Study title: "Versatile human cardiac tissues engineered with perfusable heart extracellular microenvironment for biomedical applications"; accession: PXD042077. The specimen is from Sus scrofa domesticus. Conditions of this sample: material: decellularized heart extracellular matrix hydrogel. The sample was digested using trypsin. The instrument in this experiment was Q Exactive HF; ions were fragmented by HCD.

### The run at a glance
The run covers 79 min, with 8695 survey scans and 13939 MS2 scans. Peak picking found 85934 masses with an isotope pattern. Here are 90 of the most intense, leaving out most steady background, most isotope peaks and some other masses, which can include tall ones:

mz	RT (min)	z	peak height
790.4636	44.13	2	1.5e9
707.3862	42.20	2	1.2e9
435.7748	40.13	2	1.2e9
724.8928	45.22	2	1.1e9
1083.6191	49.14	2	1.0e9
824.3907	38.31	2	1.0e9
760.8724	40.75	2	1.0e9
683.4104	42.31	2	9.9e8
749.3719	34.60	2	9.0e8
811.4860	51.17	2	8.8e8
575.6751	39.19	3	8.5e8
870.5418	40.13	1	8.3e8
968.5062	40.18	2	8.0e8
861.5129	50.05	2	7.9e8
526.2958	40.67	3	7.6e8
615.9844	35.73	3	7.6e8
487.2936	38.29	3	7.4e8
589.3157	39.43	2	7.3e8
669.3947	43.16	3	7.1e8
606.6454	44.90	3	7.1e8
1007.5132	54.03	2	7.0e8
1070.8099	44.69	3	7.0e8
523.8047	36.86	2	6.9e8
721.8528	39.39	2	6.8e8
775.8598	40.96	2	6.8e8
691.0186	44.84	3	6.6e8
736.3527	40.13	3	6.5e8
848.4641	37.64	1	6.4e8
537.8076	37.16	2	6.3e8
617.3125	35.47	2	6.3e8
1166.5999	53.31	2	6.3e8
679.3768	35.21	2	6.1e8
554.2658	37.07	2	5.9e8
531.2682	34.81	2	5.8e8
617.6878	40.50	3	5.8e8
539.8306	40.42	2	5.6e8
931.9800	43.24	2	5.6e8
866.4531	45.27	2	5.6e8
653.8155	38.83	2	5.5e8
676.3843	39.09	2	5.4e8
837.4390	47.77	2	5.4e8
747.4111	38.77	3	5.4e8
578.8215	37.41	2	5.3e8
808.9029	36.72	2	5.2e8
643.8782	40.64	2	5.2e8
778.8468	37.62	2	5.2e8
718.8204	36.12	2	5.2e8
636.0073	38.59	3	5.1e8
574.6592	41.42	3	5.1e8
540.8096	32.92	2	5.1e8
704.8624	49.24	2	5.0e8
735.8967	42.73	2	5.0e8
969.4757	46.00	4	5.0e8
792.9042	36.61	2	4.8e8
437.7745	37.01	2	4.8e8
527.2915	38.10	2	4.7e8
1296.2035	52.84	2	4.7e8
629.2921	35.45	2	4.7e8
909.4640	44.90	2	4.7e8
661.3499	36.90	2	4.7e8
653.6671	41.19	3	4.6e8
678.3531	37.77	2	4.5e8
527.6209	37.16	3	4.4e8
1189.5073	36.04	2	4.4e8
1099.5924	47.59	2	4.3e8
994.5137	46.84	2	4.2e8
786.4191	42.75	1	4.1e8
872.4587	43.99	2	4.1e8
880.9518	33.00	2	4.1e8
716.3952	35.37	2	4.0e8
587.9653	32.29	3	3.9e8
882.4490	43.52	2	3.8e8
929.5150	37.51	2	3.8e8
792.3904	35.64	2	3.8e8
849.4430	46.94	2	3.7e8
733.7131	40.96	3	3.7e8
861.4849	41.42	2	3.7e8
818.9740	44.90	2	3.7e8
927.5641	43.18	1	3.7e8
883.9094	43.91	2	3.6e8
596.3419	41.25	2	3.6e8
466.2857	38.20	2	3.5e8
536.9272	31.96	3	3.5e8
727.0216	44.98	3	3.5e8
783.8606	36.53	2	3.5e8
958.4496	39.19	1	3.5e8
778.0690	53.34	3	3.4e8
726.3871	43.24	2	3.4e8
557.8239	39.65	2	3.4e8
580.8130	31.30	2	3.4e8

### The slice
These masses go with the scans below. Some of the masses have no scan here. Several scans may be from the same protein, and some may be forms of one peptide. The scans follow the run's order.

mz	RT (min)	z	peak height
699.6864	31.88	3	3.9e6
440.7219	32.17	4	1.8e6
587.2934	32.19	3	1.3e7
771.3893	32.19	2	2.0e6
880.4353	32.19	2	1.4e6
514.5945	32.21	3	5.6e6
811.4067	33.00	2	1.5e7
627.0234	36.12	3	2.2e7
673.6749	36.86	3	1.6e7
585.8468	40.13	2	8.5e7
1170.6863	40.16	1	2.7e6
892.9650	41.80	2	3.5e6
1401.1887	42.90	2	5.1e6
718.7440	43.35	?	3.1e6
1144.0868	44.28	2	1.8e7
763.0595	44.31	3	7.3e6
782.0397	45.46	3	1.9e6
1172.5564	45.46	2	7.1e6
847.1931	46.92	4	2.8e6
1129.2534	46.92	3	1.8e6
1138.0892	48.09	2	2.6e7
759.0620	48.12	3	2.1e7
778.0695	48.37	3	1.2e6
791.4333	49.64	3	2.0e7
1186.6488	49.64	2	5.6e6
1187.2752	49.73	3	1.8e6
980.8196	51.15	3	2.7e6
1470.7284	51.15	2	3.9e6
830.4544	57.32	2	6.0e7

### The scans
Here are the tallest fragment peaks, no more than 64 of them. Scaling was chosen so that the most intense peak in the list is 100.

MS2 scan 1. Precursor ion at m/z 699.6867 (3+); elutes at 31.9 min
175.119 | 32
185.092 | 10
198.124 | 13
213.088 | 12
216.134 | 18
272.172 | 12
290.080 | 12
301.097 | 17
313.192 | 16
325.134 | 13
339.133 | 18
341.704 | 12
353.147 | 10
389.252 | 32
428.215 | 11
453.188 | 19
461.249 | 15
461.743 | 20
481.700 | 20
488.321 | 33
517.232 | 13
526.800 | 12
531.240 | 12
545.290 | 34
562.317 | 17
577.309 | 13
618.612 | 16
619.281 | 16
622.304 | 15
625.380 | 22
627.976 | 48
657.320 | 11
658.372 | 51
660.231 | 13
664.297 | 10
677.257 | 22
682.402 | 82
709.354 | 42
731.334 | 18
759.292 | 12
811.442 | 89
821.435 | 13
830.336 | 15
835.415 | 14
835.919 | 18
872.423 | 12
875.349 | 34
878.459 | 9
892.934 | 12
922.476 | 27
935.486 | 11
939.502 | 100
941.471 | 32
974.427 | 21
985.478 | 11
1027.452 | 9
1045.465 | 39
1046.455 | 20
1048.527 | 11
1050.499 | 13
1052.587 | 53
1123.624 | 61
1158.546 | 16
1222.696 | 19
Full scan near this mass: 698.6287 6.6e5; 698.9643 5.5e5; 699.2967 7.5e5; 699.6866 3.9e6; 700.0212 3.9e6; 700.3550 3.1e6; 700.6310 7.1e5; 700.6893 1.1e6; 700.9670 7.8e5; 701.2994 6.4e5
Identified fragments: 175.12 = y1 +R, 389.25 = y3 +TL, 488.32 = y4 +V, 625.38 = y5 +H, 682.40 = y6 +G, 341.70 = y6^2+, 811.44 = y7 +E, 939.50 = y8 +Q, 1052.59 = y9 +L, 526.80 = y9^2+, 1123.62 = y10 +A, 562.32 = y10^2+, 1222.70 = y11 +V, 835.42 = y15^2+, 892.93 = y16^2+ +D, 627.98 = y17^3+ +P, 216.13 = b2 +KS, 428.22 = b4 +PD, 974.43 = b9, 1045.47 = b10 +A, 1158.55 = b11 +L, 922.48 = y8-17, 461.25 = y8-18^2+, 461.74 = y8-17^2+, 198.12 = b2-18, 1027.45 = b10-18, 185.09 = int SP, 213.09 = int PD, 290.08 = int C[+57.0215]E, 660.23 = int PDGTC[+57.0215]E, 835.92 = y15^2+ 13C
First choice: KSPDGTC[+57.0215]EVALQEGHVTLR (confidence 0.99)

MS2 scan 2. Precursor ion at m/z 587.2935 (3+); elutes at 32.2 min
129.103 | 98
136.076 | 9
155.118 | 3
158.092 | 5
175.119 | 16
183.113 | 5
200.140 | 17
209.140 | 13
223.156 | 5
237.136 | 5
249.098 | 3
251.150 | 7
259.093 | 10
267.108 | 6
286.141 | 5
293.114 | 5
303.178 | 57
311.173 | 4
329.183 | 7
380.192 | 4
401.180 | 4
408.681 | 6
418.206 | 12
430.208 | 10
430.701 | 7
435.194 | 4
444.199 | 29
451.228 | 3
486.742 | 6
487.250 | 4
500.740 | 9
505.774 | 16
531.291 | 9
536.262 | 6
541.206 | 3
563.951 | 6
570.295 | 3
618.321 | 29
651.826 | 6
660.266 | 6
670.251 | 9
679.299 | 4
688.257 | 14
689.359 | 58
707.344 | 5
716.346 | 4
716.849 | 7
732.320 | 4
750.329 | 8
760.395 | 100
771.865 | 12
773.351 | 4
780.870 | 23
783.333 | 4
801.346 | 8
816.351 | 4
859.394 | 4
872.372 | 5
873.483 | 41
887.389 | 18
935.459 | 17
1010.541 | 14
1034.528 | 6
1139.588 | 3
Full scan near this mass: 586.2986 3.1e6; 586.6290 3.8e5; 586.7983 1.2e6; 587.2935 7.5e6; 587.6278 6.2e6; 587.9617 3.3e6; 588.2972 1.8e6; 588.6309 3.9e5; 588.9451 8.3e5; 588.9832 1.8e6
Identified fragments: 175.12 = y1 +R, 303.18 = y3 +GA, 418.21 = y4 +D, 531.29 = y5 +L, 618.32 = y6 +S, 689.36 = y7 +A, 760.40 = y8 +A, 873.48 = y9 +L, 1010.54 = y10 +H, 505.77 = y10^2+, 1139.59 = y11 +E, 570.30 = y11^2+, 651.83 = y12^2+ +Y, 716.35 = y13^2+ +E, 780.87 = y14^2+ +E, 200.14 = b2 +AK, 329.18 = b3 +E, 750.33 = b6 +EYE, 887.39 = b7 +H, 444.20 = b7^2+, 500.74 = b8^2+ +L, 536.26 = b9^2+ +A, 158.09 = y1-17, 401.18 = y4-17, 707.34 = y13-18^2+, 771.87 = y14-18^2+, 183.11 = b2-17, 311.17 = b3-18, 732.32 = b6-18, 435.19 = b7-18^2+, 859.39 = a7, 223.16 = int HL-28, 249.10 = int EH-18, 251.15 = int HL, 259.09 = int EE, 267.11 = int EH, 286.14 = int LDG, 293.11 = int EY, 380.19 = int EHL, 451.23 = int EHLA, 136.08 = Imm-Y, 716.85 = y13^2+ 13C
First choice: AKEEYEHLAASLDGAR (confidence 0.99)

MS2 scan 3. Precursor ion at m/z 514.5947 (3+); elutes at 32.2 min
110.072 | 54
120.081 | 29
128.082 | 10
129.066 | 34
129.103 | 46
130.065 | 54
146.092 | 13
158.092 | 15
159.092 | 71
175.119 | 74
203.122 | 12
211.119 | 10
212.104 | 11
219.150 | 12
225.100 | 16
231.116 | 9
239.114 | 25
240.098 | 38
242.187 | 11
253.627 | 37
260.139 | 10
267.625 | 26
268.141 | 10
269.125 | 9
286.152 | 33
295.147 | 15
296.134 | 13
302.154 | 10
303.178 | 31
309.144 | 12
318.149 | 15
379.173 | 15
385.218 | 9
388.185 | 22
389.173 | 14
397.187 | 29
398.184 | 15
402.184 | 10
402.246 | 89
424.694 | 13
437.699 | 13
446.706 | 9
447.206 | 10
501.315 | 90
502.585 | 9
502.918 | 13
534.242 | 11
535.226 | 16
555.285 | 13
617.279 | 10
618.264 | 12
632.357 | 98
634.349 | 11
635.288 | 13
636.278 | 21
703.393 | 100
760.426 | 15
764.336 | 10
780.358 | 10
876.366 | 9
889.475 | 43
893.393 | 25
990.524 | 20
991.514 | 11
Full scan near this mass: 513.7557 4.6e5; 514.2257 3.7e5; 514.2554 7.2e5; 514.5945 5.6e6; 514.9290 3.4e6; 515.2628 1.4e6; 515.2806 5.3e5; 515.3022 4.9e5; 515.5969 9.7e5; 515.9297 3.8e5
Identified fragments: 175.12 = y1 +R, 303.18 = y2 +Q, 402.25 = y3 +V, 501.32 = y4 +V, 632.36 = y5 +M, 703.39 = y6 +A, 889.48 = y7 +W, 990.52 = y8 +T, 158.09 = y1-17, 286.15 = y2-17, 385.22 = y3-17, 555.29 = y9-18^2+, 239.11 = b2-18, 240.10 = b2-17, 397.19 = b4-18, 534.24 = b5-18, 535.23 = b5-17, 267.63 = b5-18^2+, 635.29 = b6-18, 636.28 = b6-17, 318.15 = b6-18^2+, 893.39 = b8-17, 446.71 = b8-18^2+, 203.12 = int MV-28, 225.10 = int SH, 231.12 = int MV, 296.13 = int ASH, 302.15 = int AMV, 110.07 = Imm-H, 159.09 = Imm-W, 447.21 = b8-18^2+ 13C
First choice: QQASHTWAMVVQR (confidence 0.99)

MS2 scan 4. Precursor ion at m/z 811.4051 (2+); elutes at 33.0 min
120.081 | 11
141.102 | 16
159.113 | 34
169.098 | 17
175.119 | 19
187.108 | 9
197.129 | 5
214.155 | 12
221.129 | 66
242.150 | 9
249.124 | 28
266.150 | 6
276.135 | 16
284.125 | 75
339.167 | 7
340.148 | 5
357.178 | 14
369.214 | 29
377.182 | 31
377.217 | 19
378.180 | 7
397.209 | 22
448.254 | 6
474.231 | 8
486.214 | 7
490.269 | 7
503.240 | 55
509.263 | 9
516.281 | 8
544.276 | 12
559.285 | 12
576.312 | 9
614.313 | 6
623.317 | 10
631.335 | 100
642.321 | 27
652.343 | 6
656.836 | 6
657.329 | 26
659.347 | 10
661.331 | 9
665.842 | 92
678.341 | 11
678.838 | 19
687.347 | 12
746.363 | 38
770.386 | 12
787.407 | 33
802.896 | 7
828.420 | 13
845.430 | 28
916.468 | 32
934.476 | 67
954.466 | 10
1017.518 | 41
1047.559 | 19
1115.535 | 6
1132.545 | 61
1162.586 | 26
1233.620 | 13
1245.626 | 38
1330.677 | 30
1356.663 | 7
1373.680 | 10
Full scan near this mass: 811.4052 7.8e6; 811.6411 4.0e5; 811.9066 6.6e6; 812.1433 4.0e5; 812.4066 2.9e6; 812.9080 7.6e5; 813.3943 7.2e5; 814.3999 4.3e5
Identified fragments: 175.12 = y1 +R, 503.24 = y4 +PC[+57.0215]A, 631.34 = y5 +K, 746.36 = y6 +D, 845.43 = y7 +V, 916.47 = y8 +A, 1017.52 = y9 +T, 509.26 = y9^2+, 1132.55 = y10 +D, 1245.63 = y11 +L, 623.32 = y11^2+, 1373.68 = y12 +Q, 687.35 = y12^2+, 249.12 = b2 +TF, 377.18 = b3 +Q, 490.27 = b4 +L, 486.21 = y4-17, 614.31 = y5-17, 1356.66 = y12-17, 678.34 = y12-18^2+, 678.84 = y12-17^2+, 221.13 = a2, 802.90 = precursor-17^2+, 214.16 = int QL-28, 242.15 = int QL, 276.14 = int FQ, 357.18 = int QLD, 120.08 = Imm-F
First choice: TFQLDTAVDKPC[+57.0215]AR (confidence 0.99)

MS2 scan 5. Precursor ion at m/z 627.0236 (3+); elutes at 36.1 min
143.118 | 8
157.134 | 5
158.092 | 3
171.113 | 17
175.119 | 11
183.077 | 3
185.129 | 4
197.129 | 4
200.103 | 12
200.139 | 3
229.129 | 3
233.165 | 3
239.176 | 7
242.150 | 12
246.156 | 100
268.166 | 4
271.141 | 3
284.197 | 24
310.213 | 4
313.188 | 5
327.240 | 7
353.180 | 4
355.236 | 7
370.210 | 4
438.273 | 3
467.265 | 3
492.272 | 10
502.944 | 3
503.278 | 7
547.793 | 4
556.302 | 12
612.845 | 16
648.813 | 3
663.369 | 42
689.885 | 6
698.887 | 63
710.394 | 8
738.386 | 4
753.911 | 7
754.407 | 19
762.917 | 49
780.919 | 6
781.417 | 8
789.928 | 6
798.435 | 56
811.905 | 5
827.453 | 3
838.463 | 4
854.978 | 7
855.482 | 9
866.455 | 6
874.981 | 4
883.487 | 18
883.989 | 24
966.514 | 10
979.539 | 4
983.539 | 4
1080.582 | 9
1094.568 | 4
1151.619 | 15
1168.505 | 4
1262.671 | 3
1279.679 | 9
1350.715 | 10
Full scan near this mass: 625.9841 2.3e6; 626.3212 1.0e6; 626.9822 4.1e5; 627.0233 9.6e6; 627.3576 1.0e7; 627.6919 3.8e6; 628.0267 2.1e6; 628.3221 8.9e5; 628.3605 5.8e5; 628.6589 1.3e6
Identified fragments: 175.12 = y1 +R, 246.16 = y2 +A, 855.48 = y8, 983.54 = y10 +GA, 492.27 = y10^2+, 556.30 = y11^2+ +Q, 612.85 = y12^2+ +L, 663.37 = y13^2+ +T, 698.89 = y14^2+ +A, 762.92 = y15^2+ +Q, 798.44 = y16^2+ +A, 854.98 = y17^2+ +L, 883.49 = y18^2+ +G, 171.11 = b2 +LG, 284.20 = b3 +L, 355.24 = b4 +A, 158.09 = y1-17, 229.13 = y2-17, 710.39 = y6-17, 966.51 = y10-17, 1094.57 = y11-17, 547.79 = y11-17^2+, 689.89 = y14-18^2+, 753.91 = y15-18^2+, 754.41 = y15-17^2+, 789.93 = y16-17^2+, 874.98 = y18-17^2+, 143.12 = a2, 327.24 = a4, 157.13 = int LA-28, 185.13 = int LA, 200.10 = int AQ, 242.15 = int LQ, 271.14 = int AQA, 313.19 = int LAQ, 370.21 = int GLAQ, 883.99 = y18^2+ 13C
First choice: LGLAQATLQGAGAPLRDAR (confidence 0.99)

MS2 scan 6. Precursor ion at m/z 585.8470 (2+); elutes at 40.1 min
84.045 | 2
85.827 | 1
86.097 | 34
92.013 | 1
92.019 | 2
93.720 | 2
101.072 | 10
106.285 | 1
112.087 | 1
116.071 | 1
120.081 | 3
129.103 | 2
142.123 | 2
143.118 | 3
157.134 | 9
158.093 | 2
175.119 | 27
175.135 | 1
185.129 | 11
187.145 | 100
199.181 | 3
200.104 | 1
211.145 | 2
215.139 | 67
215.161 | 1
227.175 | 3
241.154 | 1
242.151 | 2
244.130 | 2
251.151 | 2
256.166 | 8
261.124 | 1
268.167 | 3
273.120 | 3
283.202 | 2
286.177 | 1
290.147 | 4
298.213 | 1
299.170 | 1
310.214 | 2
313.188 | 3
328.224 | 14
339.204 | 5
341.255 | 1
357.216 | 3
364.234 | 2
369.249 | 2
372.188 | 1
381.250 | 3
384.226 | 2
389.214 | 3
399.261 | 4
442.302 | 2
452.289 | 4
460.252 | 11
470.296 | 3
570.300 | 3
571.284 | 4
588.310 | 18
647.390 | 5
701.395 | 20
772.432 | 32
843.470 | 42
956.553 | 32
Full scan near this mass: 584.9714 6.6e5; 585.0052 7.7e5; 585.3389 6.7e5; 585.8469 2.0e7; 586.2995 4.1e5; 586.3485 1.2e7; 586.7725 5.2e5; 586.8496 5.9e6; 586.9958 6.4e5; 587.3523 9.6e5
Identified fragments: 175.12 = y1 +R, 290.15 = y2 +D, 389.21 = y3 +V, 460.25 = y4 +A, 588.31 = y5 +Q, 701.40 = y6 +I, 772.43 = y7 +A, 843.47 = y8 +A, 956.55 = y9 +L, 215.14 = b2 +TL, 328.22 = b3 +L, 399.26 = b4 +A, 470.30 = b5 +A, 158.09 = y1-17, 273.12 = y2-17, 372.19 = y3-17, 570.30 = y5-18, 571.28 = y5-17, 310.21 = b3-18, 381.25 = b4-18, 452.29 = b5-18, 187.15 = a2, 442.30 = a5, 157.13 = int LA-28, 185.13 = int LA, 199.18 = int LL-28, 200.10 = int QA, 227.18 = int LL, 242.15 = int IQ, 256.17 = int LAA, 298.21 = int LLA, 299.17 = int QAV, 313.19 = int AIQ, 369.25 = int LLAA, 384.23 = int AAIQ, 84.05 = Imm-Q-17, 86.10 = Imm-L/I, 101.07 = Imm-Q, 112.09 = Imm-R-17
First choice: TLLAAIQAVDR (confidence 0.99)

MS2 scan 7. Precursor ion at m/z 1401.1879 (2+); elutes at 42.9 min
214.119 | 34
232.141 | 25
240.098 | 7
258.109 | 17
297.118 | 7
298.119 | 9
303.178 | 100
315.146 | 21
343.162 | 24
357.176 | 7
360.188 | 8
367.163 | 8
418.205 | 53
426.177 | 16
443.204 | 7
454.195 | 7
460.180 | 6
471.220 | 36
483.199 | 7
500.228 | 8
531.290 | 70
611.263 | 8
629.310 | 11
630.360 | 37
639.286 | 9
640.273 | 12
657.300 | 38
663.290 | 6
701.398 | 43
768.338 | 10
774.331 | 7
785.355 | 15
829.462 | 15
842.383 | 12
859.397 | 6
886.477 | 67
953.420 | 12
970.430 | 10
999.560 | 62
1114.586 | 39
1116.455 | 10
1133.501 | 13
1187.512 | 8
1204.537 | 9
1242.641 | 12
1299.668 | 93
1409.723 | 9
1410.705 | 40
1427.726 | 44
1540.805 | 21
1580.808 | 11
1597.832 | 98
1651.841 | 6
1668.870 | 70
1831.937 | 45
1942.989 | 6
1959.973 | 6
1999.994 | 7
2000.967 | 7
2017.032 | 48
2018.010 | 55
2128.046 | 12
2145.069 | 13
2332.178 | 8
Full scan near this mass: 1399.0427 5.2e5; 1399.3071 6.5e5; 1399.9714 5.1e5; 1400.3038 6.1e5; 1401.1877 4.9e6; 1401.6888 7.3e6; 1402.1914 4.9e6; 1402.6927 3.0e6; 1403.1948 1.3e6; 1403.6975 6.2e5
Identified fragments: 232.14 = y2 +GR, 303.18 = y3 +A, 418.21 = y4 +D, 531.29 = y5 +L, 630.36 = y6 +V, 701.40 = y7 +A, 829.46 = y8 +Q, 886.48 = y9 +G, 999.56 = y10 +L, 1114.59 = y11 +D, 1242.64 = y12 +Q, 1299.67 = y13 +G, 1427.73 = y14 +Q, 1540.81 = y15 +L, 1597.83 = y16 +G, 1668.87 = y17 +A, 1831.94 = y18 +Y, 2145.07 = y21 +QGQ, 214.12 = b2 +NV, 343.16 = b3 +E, 471.22 = b4 +Q, 657.30 = b5 +W, 785.36 = b6 +Q, 842.38 = b7 +G, 1133.50 = b9 +QY, 1204.54 = b10 +A, 1409.72 = y14-18, 1410.71 = y14-17, 1580.81 = y16-17, 1651.84 = y17-17, 1999.99 = y20-17, 2128.05 = y21-17, 454.20 = b4-17, 639.29 = b5-18, 640.27 = b5-17, 768.34 = b6-17, 953.42 = b8-17, 1187.51 = b10-17, 629.31 = a5, 240.10 = int EQ-18, 258.11 = int EQ, 315.15 = int QW, 357.18 = int VEQ, 443.20 = int QWQ, 500.23 = int QWQG
First choice: NVEQWQGQYAGLQGQDLGQAVLDAGR (confidence 0.99)

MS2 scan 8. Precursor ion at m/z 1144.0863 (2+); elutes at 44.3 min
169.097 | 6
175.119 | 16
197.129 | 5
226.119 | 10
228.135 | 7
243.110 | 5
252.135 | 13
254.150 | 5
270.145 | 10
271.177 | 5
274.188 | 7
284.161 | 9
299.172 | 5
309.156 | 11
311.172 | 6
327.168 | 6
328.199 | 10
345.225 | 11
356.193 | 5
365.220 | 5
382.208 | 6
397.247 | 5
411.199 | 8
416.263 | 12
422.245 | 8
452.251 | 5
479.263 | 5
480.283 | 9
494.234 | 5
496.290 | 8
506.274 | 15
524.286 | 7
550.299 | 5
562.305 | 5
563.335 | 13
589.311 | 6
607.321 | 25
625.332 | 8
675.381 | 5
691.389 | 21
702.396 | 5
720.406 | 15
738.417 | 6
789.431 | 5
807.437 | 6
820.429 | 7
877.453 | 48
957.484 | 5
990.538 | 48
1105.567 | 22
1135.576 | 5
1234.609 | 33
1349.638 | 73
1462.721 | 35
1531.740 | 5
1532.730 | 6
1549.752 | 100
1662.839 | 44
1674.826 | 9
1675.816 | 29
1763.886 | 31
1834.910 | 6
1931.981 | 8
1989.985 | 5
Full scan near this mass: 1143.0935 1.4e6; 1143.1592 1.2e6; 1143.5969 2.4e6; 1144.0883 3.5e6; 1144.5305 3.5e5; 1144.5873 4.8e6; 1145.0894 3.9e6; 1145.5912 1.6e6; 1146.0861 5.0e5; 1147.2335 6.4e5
Identified fragments: 175.12 = y1 +R, 274.19 = y2 +V, 345.23 = y3 +A, 416.26 = y4 +A, 563.34 = y5 +F, 691.39 = y6 +Q, 820.43 = y7 +E, 877.45 = y8 +G, 990.54 = y9 +I, 1105.57 = y10 +D, 1234.61 = y11 +E, 1349.64 = y12 +D, 1462.72 = y13 +I, 1549.75 = y14 +S, 1662.84 = y15 +L, 1763.89 = y16 +T, 1834.91 = y17 +A, 1931.98 = y18 +P, 228.14 = b3 +LGG, 299.17 = b4 +A, 356.19 = b5 +G, 524.29 = b7 +PA, 625.33 = b8 +T, 738.42 = b9 +L, 328.20 = y3-17, 1531.74 = y14-18, 1532.73 = y14-17, 957.48 = y18-18^2+, 506.27 = b7-18, 607.32 = b8-18, 720.41 = b9-18, 807.44 = b10-18, 271.18 = a4, 496.29 = a7, 1135.58 = precursor-17^2+, 169.10 = int PA, 226.12 = int AGP, 243.11 = int GGAG, 252.14 = int PAT-18, 270.15 = int PAT, 327.17 = int GPAT
First choice: LGGAGPATLSIDEDIGEQFAAVR (confidence 0.99)

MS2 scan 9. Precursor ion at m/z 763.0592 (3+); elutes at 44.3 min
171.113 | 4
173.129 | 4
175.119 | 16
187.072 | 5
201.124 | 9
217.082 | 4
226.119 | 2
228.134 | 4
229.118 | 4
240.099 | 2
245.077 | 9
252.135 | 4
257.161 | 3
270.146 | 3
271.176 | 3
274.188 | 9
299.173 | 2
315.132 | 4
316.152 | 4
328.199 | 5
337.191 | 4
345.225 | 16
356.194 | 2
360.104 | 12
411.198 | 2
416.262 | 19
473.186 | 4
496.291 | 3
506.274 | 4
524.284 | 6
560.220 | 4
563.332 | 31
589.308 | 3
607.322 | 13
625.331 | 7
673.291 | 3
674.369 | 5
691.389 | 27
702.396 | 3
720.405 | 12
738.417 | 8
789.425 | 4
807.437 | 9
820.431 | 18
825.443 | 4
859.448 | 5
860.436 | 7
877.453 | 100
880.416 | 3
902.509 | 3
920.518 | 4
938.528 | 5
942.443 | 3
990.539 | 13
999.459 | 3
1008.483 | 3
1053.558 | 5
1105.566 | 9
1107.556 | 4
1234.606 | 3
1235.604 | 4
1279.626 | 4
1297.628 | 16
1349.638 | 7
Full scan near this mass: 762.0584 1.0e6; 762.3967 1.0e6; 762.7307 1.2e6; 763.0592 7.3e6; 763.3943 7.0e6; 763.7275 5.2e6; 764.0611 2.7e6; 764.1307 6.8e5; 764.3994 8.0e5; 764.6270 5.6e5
Same neutral mass as scan 8, at another charge and at about the same time. Recurring here: scan 8's y5, y6, y7, y8, y9, y10, y11 and y12.
Identified fragments: 175.12 = y1 +R, 274.19 = y2 +V, 345.23 = y3 +A, 416.26 = y4 +A, 563.33 = y5 +F, 691.39 = y6 +Q, 820.43 = y7 +E, 877.45 = y8 +G, 990.54 = y9 +I, 1105.57 = y10 +D, 1234.61 = y11 +E, 1349.64 = y12 +D, 171.11 = b2 +LG, 228.13 = b3 +G, 299.17 = b4 +A, 356.19 = b5 +G, 524.28 = b7 +PA, 625.33 = b8 +T, 738.42 = b9 +L, 825.44 = b10 +S, 938.53 = b11 +I, 1053.56 = b12 +D, 1297.63 = b14 +ED, 257.16 = y2-17, 328.20 = y3-17, 674.37 = y6-17, 859.45 = y8-18, 506.27 = b7-18, 607.32 = b8-18, 720.41 = b9-18, 807.44 = b10-18, 920.52 = b11-18, 1279.63 = b14-18, 271.18 = a4, 496.29 = a7, 173.13 = int LS-28, 187.07 = int GE, 201.12 = int LS, 217.08 = int DE-28, 226.12 = int AGP, 229.12 = int ID, 245.08 = int DE, 252.14 = int PAT-18, 270.15 = int PAT, 315.13 = int GEQ, 316.15 = int SID, 360.10 = int DED, 473.19 = int IDED, 1235.60 = y11 13C
First choice: LGGAGPATLSIDEDIGEQFAAVR (confidence 0.99)

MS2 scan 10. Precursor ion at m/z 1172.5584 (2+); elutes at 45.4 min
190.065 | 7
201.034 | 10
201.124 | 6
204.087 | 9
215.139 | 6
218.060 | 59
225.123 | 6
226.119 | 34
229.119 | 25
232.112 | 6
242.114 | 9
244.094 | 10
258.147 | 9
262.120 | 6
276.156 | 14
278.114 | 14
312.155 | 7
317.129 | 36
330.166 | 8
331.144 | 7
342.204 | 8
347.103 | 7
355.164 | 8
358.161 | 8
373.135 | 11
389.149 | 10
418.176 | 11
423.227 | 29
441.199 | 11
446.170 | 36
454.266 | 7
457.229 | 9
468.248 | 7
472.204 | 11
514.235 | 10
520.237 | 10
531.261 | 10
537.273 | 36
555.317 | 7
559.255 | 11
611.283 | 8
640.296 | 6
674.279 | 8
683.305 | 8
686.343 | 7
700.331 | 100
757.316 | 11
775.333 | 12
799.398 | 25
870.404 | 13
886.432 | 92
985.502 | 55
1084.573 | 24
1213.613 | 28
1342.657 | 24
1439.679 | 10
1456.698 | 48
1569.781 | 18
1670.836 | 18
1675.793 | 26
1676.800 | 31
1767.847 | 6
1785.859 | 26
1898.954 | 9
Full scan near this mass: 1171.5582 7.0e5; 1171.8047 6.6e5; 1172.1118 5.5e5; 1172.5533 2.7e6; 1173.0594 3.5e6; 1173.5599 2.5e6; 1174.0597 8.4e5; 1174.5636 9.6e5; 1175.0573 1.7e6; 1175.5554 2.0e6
Identified fragments: 276.16 = y2 +EK, 423.23 = y3 +F, 537.27 = y4 +N, 700.33 = y5 +Y, 799.40 = y6 +V, 886.43 = y7 +S, 985.50 = y8 +V, 1084.57 = y9 +V, 1213.61 = y10 +E, 1342.66 = y11 +E, 1456.70 = y12 +N, 1569.78 = y13 +L, 1670.84 = y14 +T, 1785.86 = y15 +D, 1898.95 = y16 +L, 218.06 = b2 +GC[+57.0215], 317.13 = b3 +V, 446.17 = b4 +E, 559.26 = b5 +L, 674.28 = b6 +D, 775.33 = b7 +T, 258.15 = y2-18, 520.24 = y4-17, 683.31 = y5-17, 1439.68 = y12-17, 1767.85 = y15-18, 757.32 = b7-18, 870.40 = b8-18, 190.07 = a2, 418.18 = a4, 531.26 = a5, 201.12 = int VE-28, 215.14 = int TL, 229.12 = int VE, 244.09 = int NE, 262.12 = int NF, 278.11 = int YN, 312.16 = int LDT-18, 330.17 = int LDT, 342.20 = int VEL, 358.16 = int ELD, 373.14 = int NEE, 389.15 = int C[+57.0215]VE, 457.23 = int VELD, 472.20 = int NEEV
First choice: GC[+57.0215]VELDTLNEEVVSVYNFEK (confidence 0.99)

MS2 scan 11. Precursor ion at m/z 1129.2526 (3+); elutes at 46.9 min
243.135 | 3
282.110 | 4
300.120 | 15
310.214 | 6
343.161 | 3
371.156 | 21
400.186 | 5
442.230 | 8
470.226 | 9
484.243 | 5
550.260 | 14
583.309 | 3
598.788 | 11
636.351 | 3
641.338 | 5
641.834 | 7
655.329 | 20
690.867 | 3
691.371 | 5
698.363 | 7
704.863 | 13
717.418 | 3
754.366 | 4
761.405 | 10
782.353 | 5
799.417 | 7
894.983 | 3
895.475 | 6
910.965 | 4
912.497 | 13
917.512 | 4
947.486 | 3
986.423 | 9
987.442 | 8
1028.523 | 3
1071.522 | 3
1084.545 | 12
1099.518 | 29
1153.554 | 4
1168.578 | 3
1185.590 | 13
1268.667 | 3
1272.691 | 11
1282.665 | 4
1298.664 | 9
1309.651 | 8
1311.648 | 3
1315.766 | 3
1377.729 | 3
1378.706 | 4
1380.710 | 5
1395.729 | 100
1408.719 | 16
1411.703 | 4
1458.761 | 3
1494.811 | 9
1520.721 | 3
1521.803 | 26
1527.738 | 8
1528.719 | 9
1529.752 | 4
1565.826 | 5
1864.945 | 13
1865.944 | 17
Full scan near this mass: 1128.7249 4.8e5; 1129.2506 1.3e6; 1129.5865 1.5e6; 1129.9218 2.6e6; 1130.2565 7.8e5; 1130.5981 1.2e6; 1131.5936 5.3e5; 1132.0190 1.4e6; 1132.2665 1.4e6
Identified fragments: 636.35 = y6, 799.42 = y7 +Y, 912.50 = y8 +I, 1084.55 = y10 +GD, 1185.59 = y11 +T, 1298.66 = y12 +L, 1395.73 = y13 +P, 698.36 = y13^2+, 1494.81 = y14 +V, 1565.83 = y15 +A, 1864.95 = y18 +PSD, 986.42 = b9, 1099.52 = b10 +L, 550.26 = b10^2+, 598.79 = b11^2+ +P, 1309.65 = b12 +L, 655.33 = b12^2+, 1408.72 = b13 +V, 704.86 = b13^2+, 1521.80 = b14 +L, 761.41 = b14^2+, 910.97 = b17^2+ +PSD, 895.48 = y8-17, 1168.58 = y11-17, 1377.73 = y13-18, 1378.71 = y13-17, 1071.52 = a10, 282.11 = int PSD-18, 300.12 = int PSD, 310.21 = int PLV, 371.16 = int PSDA, 470.23 = int PSDAV, 484.24 = int PLTGD, 1865.94 = y18 13C
First choice: AMTFHGHGFLPLVLPSDAVPLTGDIYSGLGFR (confidence 0.99)

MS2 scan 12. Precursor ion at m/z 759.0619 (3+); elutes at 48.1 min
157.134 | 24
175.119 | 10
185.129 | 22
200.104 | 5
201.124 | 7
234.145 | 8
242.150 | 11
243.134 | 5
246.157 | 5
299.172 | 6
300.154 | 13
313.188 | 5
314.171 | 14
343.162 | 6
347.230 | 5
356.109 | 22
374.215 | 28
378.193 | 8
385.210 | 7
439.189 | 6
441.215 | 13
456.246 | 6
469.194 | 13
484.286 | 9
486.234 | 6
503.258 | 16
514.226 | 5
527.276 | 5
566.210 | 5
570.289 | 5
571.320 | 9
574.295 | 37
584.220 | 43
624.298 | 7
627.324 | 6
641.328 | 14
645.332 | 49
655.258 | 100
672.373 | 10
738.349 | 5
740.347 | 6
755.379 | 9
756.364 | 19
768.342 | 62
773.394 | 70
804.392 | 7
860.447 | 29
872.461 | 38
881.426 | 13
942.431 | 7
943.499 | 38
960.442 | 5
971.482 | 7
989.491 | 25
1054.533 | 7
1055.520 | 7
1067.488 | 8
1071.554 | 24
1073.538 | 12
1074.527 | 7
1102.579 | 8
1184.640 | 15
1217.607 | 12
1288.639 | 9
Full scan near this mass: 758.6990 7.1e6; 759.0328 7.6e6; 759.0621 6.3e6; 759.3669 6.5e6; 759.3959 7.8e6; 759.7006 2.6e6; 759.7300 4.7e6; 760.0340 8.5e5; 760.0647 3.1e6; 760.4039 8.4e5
Identified fragments: 175.12 = y1 +R, 246.16 = y2 +A, 374.22 = y4 +GA, 503.26 = y5 +E, 574.30 = y6 +A, 645.33 = y7 +A, 773.39 = y8 +Q, 872.46 = y9 +V, 943.50 = y10 +A, 1071.55 = y11 +Q, 1184.64 = y12 +L, 1102.58 = y22^2+, 185.13 = b2 +AI, 314.17 = b3 +E, 385.21 = b4 +A, 456.25 = b5 +A, 570.29 = b6 +N, 641.33 = b7 +A, 804.39 = b8 +Y, 486.23 = y5-17, 627.32 = y7-18, 755.38 = y8-18, 756.36 = y8-17, 378.19 = y8-18^2+, 1054.53 = y11-17, 527.28 = y11-18^2+, 624.30 = b7-17, 960.44 = b10-18, 157.13 = a2, 200.10 = int QA, 201.12 = int SI, 242.15 = int LQ, 243.13 = int IE, 299.17 = int QAV, 313.19 = int LQA
First choice: AIEAANAYSSILQAVQAAEGAAR (confidence 0.99)

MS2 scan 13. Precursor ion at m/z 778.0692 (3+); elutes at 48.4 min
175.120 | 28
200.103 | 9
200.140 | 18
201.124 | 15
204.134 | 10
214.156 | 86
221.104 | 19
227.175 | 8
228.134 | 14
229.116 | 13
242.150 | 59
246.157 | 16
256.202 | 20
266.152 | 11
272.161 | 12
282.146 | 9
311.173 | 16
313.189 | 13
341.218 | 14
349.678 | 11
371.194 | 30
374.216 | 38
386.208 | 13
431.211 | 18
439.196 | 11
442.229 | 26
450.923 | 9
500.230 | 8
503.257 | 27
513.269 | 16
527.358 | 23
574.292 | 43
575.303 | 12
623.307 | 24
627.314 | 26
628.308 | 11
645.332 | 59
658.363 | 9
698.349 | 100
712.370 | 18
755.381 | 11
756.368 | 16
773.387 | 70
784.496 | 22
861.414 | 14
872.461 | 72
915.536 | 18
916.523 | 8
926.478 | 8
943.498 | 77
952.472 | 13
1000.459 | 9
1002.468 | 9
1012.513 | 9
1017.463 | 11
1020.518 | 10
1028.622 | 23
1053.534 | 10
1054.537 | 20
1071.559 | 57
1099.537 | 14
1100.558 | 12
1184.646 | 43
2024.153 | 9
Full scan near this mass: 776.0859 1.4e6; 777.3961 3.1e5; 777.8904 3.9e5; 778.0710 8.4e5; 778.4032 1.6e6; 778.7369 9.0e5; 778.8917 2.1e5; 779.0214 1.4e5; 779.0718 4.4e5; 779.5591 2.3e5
Against scan 12, this peptide measures about 57.02 Da heavier. Recurring here: that scan's y5, y6, y7, y8, y9, y10, y11 and y12. Shifted by that mass: that scan's b2 to 242.15, b3 to 371.19, b4 to 442.23, b5 to 513.27, b6 to 627.31.
Identified fragments: 175.12 = y1 +R, 246.16 = y2 +A, 374.22 = y4 +GA, 503.26 = y5 +E, 574.29 = y6 +A, 645.33 = y7 +A, 773.39 = y8 +Q, 872.46 = y9 +V, 943.50 = y10 +A, 1071.56 = y11 +Q, 1184.65 = y12 +L, 242.15 = b2 +[+57.0215]-AI, 371.19 = b3 +E, 442.23 = b4 +A, 513.27 = b5 +A, 627.31 = b6 +N, 698.35 = b7 +A, 861.41 = b8 +Y, 628.31 = y7-17, 755.38 = y8-18, 756.37 = y8-17, 926.48 = y10-17, 1054.54 = y11-17, 1017.46 = b10-18, 214.16 = a2, 200.10 = int QA, 200.14 = int VQ-28, 201.12 = int SI, 227.18 = int IL, 228.13 = int VQ, 313.19 = int LQA
First choice: [+57.0215]-AIEAANAYSSILQAVQAAEGAAR (confidence 0.70)

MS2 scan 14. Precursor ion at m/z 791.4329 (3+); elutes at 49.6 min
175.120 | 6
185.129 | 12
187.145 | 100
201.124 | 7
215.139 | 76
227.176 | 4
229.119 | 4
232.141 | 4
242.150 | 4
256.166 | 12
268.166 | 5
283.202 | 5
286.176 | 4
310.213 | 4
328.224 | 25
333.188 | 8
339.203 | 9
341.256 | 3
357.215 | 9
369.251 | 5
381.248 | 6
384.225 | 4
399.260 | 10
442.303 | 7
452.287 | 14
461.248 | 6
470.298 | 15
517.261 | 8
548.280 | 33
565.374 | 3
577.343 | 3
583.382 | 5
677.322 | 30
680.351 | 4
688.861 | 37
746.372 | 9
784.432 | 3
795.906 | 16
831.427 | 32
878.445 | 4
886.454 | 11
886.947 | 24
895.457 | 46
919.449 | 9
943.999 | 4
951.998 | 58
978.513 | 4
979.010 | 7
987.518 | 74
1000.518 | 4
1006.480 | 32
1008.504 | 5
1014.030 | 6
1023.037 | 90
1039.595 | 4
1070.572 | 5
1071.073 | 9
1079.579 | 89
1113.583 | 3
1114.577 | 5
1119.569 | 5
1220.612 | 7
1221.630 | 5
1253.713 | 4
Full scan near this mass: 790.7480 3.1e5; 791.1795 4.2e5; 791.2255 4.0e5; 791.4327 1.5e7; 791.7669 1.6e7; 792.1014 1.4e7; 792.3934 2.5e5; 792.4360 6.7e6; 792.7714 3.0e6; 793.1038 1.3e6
Relative to scan 6, the neutral mass is about 1201.60 Da heavier. Shared peaks include scan 6's b2, b3, b4, b5 and y1.
Identified fragments: 175.12 = y1 +R, 232.14 = y2 +G, 333.19 = y3 +T, 461.25 = y4 +Q, 548.28 = y5 +S, 677.32 = y6 +E, 919.45 = y8 +EL, 1006.48 = y9 +S, 1119.57 = y10 +L, 1220.61 = y11 +T, 688.86 = y12^2+ +R, 746.37 = y13^2+ +D, 795.91 = y14^2+ +V, 831.43 = y15^2+ +A, 895.46 = y16^2+ +Q, 952.00 = y17^2+ +I, 987.52 = y18^2+ +A, 1023.04 = y19^2+ +A, 1079.58 = y20^2+ +L, 215.14 = b2 +TL, 328.22 = b3 +L, 399.26 = b4 +A, 470.30 = b5 +A, 583.38 = b6 +I, 1253.71 = b12, 1071.07 = b20^2+, 680.35 = y12-17^2+, 886.45 = y16-18^2+, 886.95 = y16-17^2+, 978.51 = y18-18^2+, 979.01 = y18-17^2+, 1014.03 = y19-18^2+, 1070.57 = y20-18^2+, 310.21 = b3-18, 381.25 = b4-18, 452.29 = b5-18, 565.37 = b6-18, 187.15 = a2, 442.30 = a5, 185.13 = int LA, 201.12 = int LS, 227.18 = int LL, 242.15 = int IQ, 256.17 = int LAA, 369.25 = int LLAA, 384.23 = int AAIQ
First choice: TLLAAIQAVDRTLSELESQTGR (confidence 0.99)

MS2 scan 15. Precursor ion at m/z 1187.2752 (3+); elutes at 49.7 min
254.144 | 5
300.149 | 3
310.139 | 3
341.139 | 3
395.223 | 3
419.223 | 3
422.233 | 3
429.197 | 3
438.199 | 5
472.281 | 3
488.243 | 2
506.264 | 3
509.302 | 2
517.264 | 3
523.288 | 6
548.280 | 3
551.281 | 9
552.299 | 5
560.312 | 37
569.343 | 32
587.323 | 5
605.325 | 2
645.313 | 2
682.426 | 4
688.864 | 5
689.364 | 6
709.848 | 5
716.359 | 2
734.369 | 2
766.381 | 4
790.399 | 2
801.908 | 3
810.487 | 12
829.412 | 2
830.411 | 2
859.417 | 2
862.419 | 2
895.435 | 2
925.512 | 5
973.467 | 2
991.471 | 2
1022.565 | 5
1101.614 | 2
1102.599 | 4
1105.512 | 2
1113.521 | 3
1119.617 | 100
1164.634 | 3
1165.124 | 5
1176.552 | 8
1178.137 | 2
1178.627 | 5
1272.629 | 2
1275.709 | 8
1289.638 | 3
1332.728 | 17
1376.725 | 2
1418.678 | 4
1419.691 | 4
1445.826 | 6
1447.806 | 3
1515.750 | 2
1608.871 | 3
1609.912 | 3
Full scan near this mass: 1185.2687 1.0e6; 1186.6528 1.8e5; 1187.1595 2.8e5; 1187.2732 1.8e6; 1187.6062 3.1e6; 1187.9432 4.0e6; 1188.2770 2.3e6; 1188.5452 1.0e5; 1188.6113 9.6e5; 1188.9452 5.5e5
Identified fragments: 472.28 = y4, 569.34 = y5 +P, 682.43 = y6 +L, 810.49 = y7 +Q, 925.51 = y8 +D, 1022.57 = y9 +P, 1119.62 = y10 +P, 560.31 = y10^2+, 1275.71 = y12 +GV, 1332.73 = y13 +G, 1445.83 = y14 +L, 1608.87 = y15 +Y, 419.22 = b4, 506.26 = b5 +S, 605.33 = b6 +V, 734.37 = b7 +E, 862.42 = b8 +Q, 991.47 = b9 +E, 1105.51 = b10 +N, 1176.55 = b11 +A, 1289.64 = b12 +L, 1418.68 = b13 +E, 1101.61 = y10-18, 1102.60 = y10-17, 488.24 = b5-18, 587.32 = b6-18, 716.36 = b7-18, 973.47 = b9-18, 1272.63 = b12-17, 310.14 = int PPD, 429.20 = int ELAD, 438.20 = int PPDQ, 551.28 = int PPDQL, 1419.69 = b13 13C
First choice: ATVFSVEQENALELADAYYLGGVPPDQLPPSLR (confidence 0.99)

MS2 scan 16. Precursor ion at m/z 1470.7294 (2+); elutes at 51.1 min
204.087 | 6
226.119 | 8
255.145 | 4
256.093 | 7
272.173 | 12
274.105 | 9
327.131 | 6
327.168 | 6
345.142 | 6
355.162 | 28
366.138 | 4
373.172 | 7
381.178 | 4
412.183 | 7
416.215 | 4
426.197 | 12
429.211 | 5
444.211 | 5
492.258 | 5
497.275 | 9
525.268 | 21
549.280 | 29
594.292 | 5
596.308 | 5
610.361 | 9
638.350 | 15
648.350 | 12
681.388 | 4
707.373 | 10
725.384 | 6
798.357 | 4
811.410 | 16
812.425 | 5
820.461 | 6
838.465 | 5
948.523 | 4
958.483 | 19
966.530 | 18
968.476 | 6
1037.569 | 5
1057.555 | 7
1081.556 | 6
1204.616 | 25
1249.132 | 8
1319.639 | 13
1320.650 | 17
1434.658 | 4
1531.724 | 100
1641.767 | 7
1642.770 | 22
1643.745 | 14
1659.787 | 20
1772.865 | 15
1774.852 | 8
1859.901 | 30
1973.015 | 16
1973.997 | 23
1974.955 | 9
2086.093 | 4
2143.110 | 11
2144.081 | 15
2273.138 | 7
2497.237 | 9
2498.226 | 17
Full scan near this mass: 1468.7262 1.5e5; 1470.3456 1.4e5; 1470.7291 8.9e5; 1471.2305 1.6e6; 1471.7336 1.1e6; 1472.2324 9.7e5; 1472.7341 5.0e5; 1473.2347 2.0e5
Identified fragments: 272.17 = y2 +PR, 492.26 = y4 +GY, 549.28 = y5 +G, 648.35 = y6 +V, 811.41 = y7 +Y, 958.48 = y8 +F, 1057.56 = y9 +V, 1204.62 = y10 +F, 1319.64 = y11 +D, 1434.66 = y12 +D, 1531.72 = y13 +P, 1659.79 = y14 +Q, 1772.87 = y15 +L, 1859.90 = y16 +S, 1973.02 = y17 +L, 2086.09 = y18 +L, 2143.11 = y19 +G, 2497.24 = y23, 1249.13 = y23^2+, 274.11 = b3 +GDT, 373.17 = b4 +V, 444.21 = b5 +A, 798.36 = b9, 968.48 = b11 +GL, 1081.56 = b12 +L, 255.15 = y2-17, 1641.77 = y14-18, 1642.77 = y14-17, 256.09 = b3-18, 355.16 = b4-18, 426.20 = b5-18, 416.22 = a5, 226.12 = int QP, 412.18 = int PGAEG, 525.27 = int PGAEGL, 1320.65 = y11 13C, 2498.23 = y23 13C
First choice: GDTVAPGAEGLLSLQPDDFVFYVGGYPR (confidence 0.99)

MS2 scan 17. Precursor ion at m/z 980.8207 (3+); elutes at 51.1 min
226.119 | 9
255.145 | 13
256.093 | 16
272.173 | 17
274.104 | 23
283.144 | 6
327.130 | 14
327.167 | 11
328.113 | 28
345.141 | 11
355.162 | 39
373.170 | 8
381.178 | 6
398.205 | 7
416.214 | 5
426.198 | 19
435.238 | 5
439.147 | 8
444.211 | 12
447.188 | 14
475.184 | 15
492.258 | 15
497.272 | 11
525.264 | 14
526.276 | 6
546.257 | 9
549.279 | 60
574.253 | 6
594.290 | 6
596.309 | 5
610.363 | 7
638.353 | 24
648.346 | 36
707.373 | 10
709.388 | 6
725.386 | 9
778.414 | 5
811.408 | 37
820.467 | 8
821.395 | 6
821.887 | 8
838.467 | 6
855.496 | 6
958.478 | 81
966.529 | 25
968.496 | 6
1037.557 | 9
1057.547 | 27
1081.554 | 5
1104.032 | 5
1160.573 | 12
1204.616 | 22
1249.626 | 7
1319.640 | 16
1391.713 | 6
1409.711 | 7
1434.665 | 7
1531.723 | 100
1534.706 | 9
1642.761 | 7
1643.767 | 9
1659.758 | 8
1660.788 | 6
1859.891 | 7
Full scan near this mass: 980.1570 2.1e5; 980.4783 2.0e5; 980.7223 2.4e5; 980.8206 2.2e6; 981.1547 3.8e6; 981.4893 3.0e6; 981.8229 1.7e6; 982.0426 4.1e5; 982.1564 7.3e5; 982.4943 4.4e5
Same neutral mass as scan 16, at another charge and at about the same time. Recurring here: scan 16's y8, y9, y10, y11, y12, y13, y14 and y16.
Identified fragments: 272.17 = y2 +PR, 435.24 = y3 +Y, 492.26 = y4 +G, 549.28 = y5 +G, 648.35 = y6 +V, 811.41 = y7 +Y, 958.48 = y8 +F, 1057.55 = y9 +V, 1204.62 = y10 +F, 1319.64 = y11 +D, 1434.67 = y12 +D, 1531.72 = y13 +P, 1659.76 = y14 +Q, 1859.89 = y16 +SL, 274.10 = b3 +GDT, 373.17 = b4 +V, 444.21 = b5 +A, 1081.55 = b12, 1409.71 = b15 +SLQ, 255.15 = y2-17, 594.29 = y10-17^2+, 1642.76 = y14-17, 821.40 = y14-18^2+, 821.89 = y14-17^2+, 256.09 = b3-18, 355.16 = b4-18, 426.20 = b5-18, 1391.71 = b15-18, 416.21 = a5, 226.12 = int QP, 328.11 = int PDD, 475.18 = int PDDF, 525.26 = int PGAEGL, 574.25 = int PDDFV, 1643.77 = y14-17 13C
First choice: GDTVAPGAEGLLSLQPDDFVFYVGGYPR (confidence 0.99)

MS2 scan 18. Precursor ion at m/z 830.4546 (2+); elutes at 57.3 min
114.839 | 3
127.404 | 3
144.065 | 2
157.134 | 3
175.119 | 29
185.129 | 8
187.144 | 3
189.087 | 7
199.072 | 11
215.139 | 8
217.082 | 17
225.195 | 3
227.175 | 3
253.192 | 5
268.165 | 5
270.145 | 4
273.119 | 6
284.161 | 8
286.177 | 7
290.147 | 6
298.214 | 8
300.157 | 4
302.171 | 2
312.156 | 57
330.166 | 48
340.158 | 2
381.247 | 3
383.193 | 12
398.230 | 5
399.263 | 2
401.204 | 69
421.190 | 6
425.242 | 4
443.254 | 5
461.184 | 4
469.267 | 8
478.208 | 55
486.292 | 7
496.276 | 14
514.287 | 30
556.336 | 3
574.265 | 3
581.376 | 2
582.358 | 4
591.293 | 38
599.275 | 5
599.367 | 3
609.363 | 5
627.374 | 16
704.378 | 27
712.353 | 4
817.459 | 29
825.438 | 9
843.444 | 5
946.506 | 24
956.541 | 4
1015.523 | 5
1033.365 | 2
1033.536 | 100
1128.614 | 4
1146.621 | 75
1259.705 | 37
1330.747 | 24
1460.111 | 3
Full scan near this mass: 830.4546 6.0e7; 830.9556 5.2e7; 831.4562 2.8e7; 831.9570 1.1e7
Identified fragments: 175.12 = y1 +R, 290.15 = y2 +D, 421.19 = y3 +M, 478.21 = y4 +G, 591.29 = y5 +L, 704.38 = y6 +L, 817.46 = y7 +L, 946.51 = y8 +E, 1033.54 = y9 +S, 1146.62 = y10 +L, 1259.71 = y11 +L, 1330.75 = y12 +A, 217.08 = b2 +DT, 330.17 = b3 +L, 401.20 = b4 +A, 514.29 = b5 +L, 627.37 = b6 +L, 843.44 = b8 +SE, 956.54 = b9 +L, 273.12 = y2-17, 461.18 = y4-17, 574.27 = y5-17, 1015.52 = y9-18, 1128.61 = y10-18, 199.07 = b2-18, 312.16 = b3-18, 383.19 = b4-18, 496.28 = b5-18, 609.36 = b6-18, 825.44 = b8-18, 189.09 = a2, 302.17 = a3, 486.29 = a5, 157.13 = int LA-28, 185.13 = int LA, 187.14 = int TL-28, 215.14 = int TL, 227.18 = int LL, 268.17 = int TLA-18, 286.18 = int TLA, 298.21 = int LAL, 399.26 = int TLAL, 443.25 = int LLSE
First choice: DTLALLSELLLGMDR (confidence 0.99)

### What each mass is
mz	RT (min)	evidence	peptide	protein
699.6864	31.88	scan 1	KSPDGTC[+57.0215]EVALQEGHVTLR	Laminin subunit alpha-5 (A0A480MW82)
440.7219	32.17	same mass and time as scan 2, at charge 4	AKEEYEHLAASLDGAR	Laminin subunit alpha-5 (A0A480MW82)
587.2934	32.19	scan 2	AKEEYEHLAASLDGAR	Laminin subunit alpha-5 (A0A480MW82)
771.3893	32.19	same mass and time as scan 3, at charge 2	QQASHTWAMVVQR	Laminin subunit alpha-5 (A0A480MW82)
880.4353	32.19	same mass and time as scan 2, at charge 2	AKEEYEHLAASLDGAR	Laminin subunit alpha-5 (A0A480MW82)
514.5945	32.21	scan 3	QQASHTWAMVVQR	Laminin subunit alpha-5 (A0A480MW82)
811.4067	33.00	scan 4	TFQLDTAVDKPC[+57.0215]AR	Laminin subunit alpha-5 (A0A480MW82)
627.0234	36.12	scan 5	LGLAQATLQGAGAPLRDAR	Laminin subunit alpha-5 (A0A480MW82)
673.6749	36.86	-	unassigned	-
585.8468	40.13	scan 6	TLLAAIQAVDR	Laminin subunit alpha-5 (A0A480MW82)
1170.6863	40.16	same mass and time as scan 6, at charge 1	TLLAAIQAVDR	Laminin subunit alpha-5 (A0A480MW82)
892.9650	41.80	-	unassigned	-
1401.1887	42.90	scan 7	NVEQWQGQYAGLQGQDLGQAVLDAGR	Laminin subunit alpha-5 (A0A480MW82)
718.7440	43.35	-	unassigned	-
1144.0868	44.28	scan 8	LGGAGPATLSIDEDIGEQFAAVR	Laminin subunit alpha-5 (A0A480MW82)
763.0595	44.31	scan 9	LGGAGPATLSIDEDIGEQFAAVR	Laminin subunit alpha-5 (A0A480MW82)
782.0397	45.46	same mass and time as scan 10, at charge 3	GC[+57.0215]VELDTLNEEVVSVYNFEK	Laminin subunit alpha-5 (A0A480MW82)
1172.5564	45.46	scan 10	GC[+57.0215]VELDTLNEEVVSVYNFEK	Laminin subunit alpha-5 (A0A480MW82)
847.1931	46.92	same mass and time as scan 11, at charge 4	AMTFHGHGFLPLVLPSDAVPLTGDIYSGLGFR	Laminin subunit alpha-5 (A0A480MW82)
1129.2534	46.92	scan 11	AMTFHGHGFLPLVLPSDAVPLTGDIYSGLGFR	Laminin subunit alpha-5 (A0A480MW82)
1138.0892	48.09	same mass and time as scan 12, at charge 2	AIEAANAYSSILQAVQAAEGAAR	Laminin subunit alpha-5 (A0A480MW82)
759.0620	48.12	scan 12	AIEAANAYSSILQAVQAAEGAAR	Laminin subunit alpha-5 (A0A480MW82)
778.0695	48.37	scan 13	[+57.0215]-AIEAANAYSSILQAVQAAEGAAR (uncertain)	Laminin subunit alpha-5 (A0A480MW82), if the peptide is right
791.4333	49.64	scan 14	TLLAAIQAVDRTLSELESQTGR	Laminin subunit alpha-5 (A0A480MW82)
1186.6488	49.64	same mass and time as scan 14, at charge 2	TLLAAIQAVDRTLSELESQTGR	Laminin subunit alpha-5 (A0A480MW82)
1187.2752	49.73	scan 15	ATVFSVEQENALELADAYYLGGVPPDQLPPSLR	Laminin subunit alpha-5 (A0A480MW82)
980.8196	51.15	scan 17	GDTVAPGAEGLLSLQPDDFVFYVGGYPR	Laminin subunit alpha-5 (A0A480MW82)
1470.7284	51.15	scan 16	GDTVAPGAEGLLSLQPDDFVFYVGGYPR	Laminin subunit alpha-5 (A0A480MW82)
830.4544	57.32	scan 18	DTLALLSELLLGMDR	Laminin subunit alpha-5 (A0A480MW82)

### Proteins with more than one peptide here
- Scans 1, 2, 3, 4, 5, 6, 7, 8, 9, 10, 11, 12, 14, 15, 16, 17 and 18: 15 peptides of Laminin subunit alpha-5 (A0A480MW82). These scans cover residues 2272-2293, 2430-2460, 2513-2535, 2539-2551, 2578-2596, 2651-2676, 2805-2827, 2851-2878, 2893-2926, 3041-3073, 3119-3150 and 3162-3180 of its 3695 residues. Scan 13 may belong here too.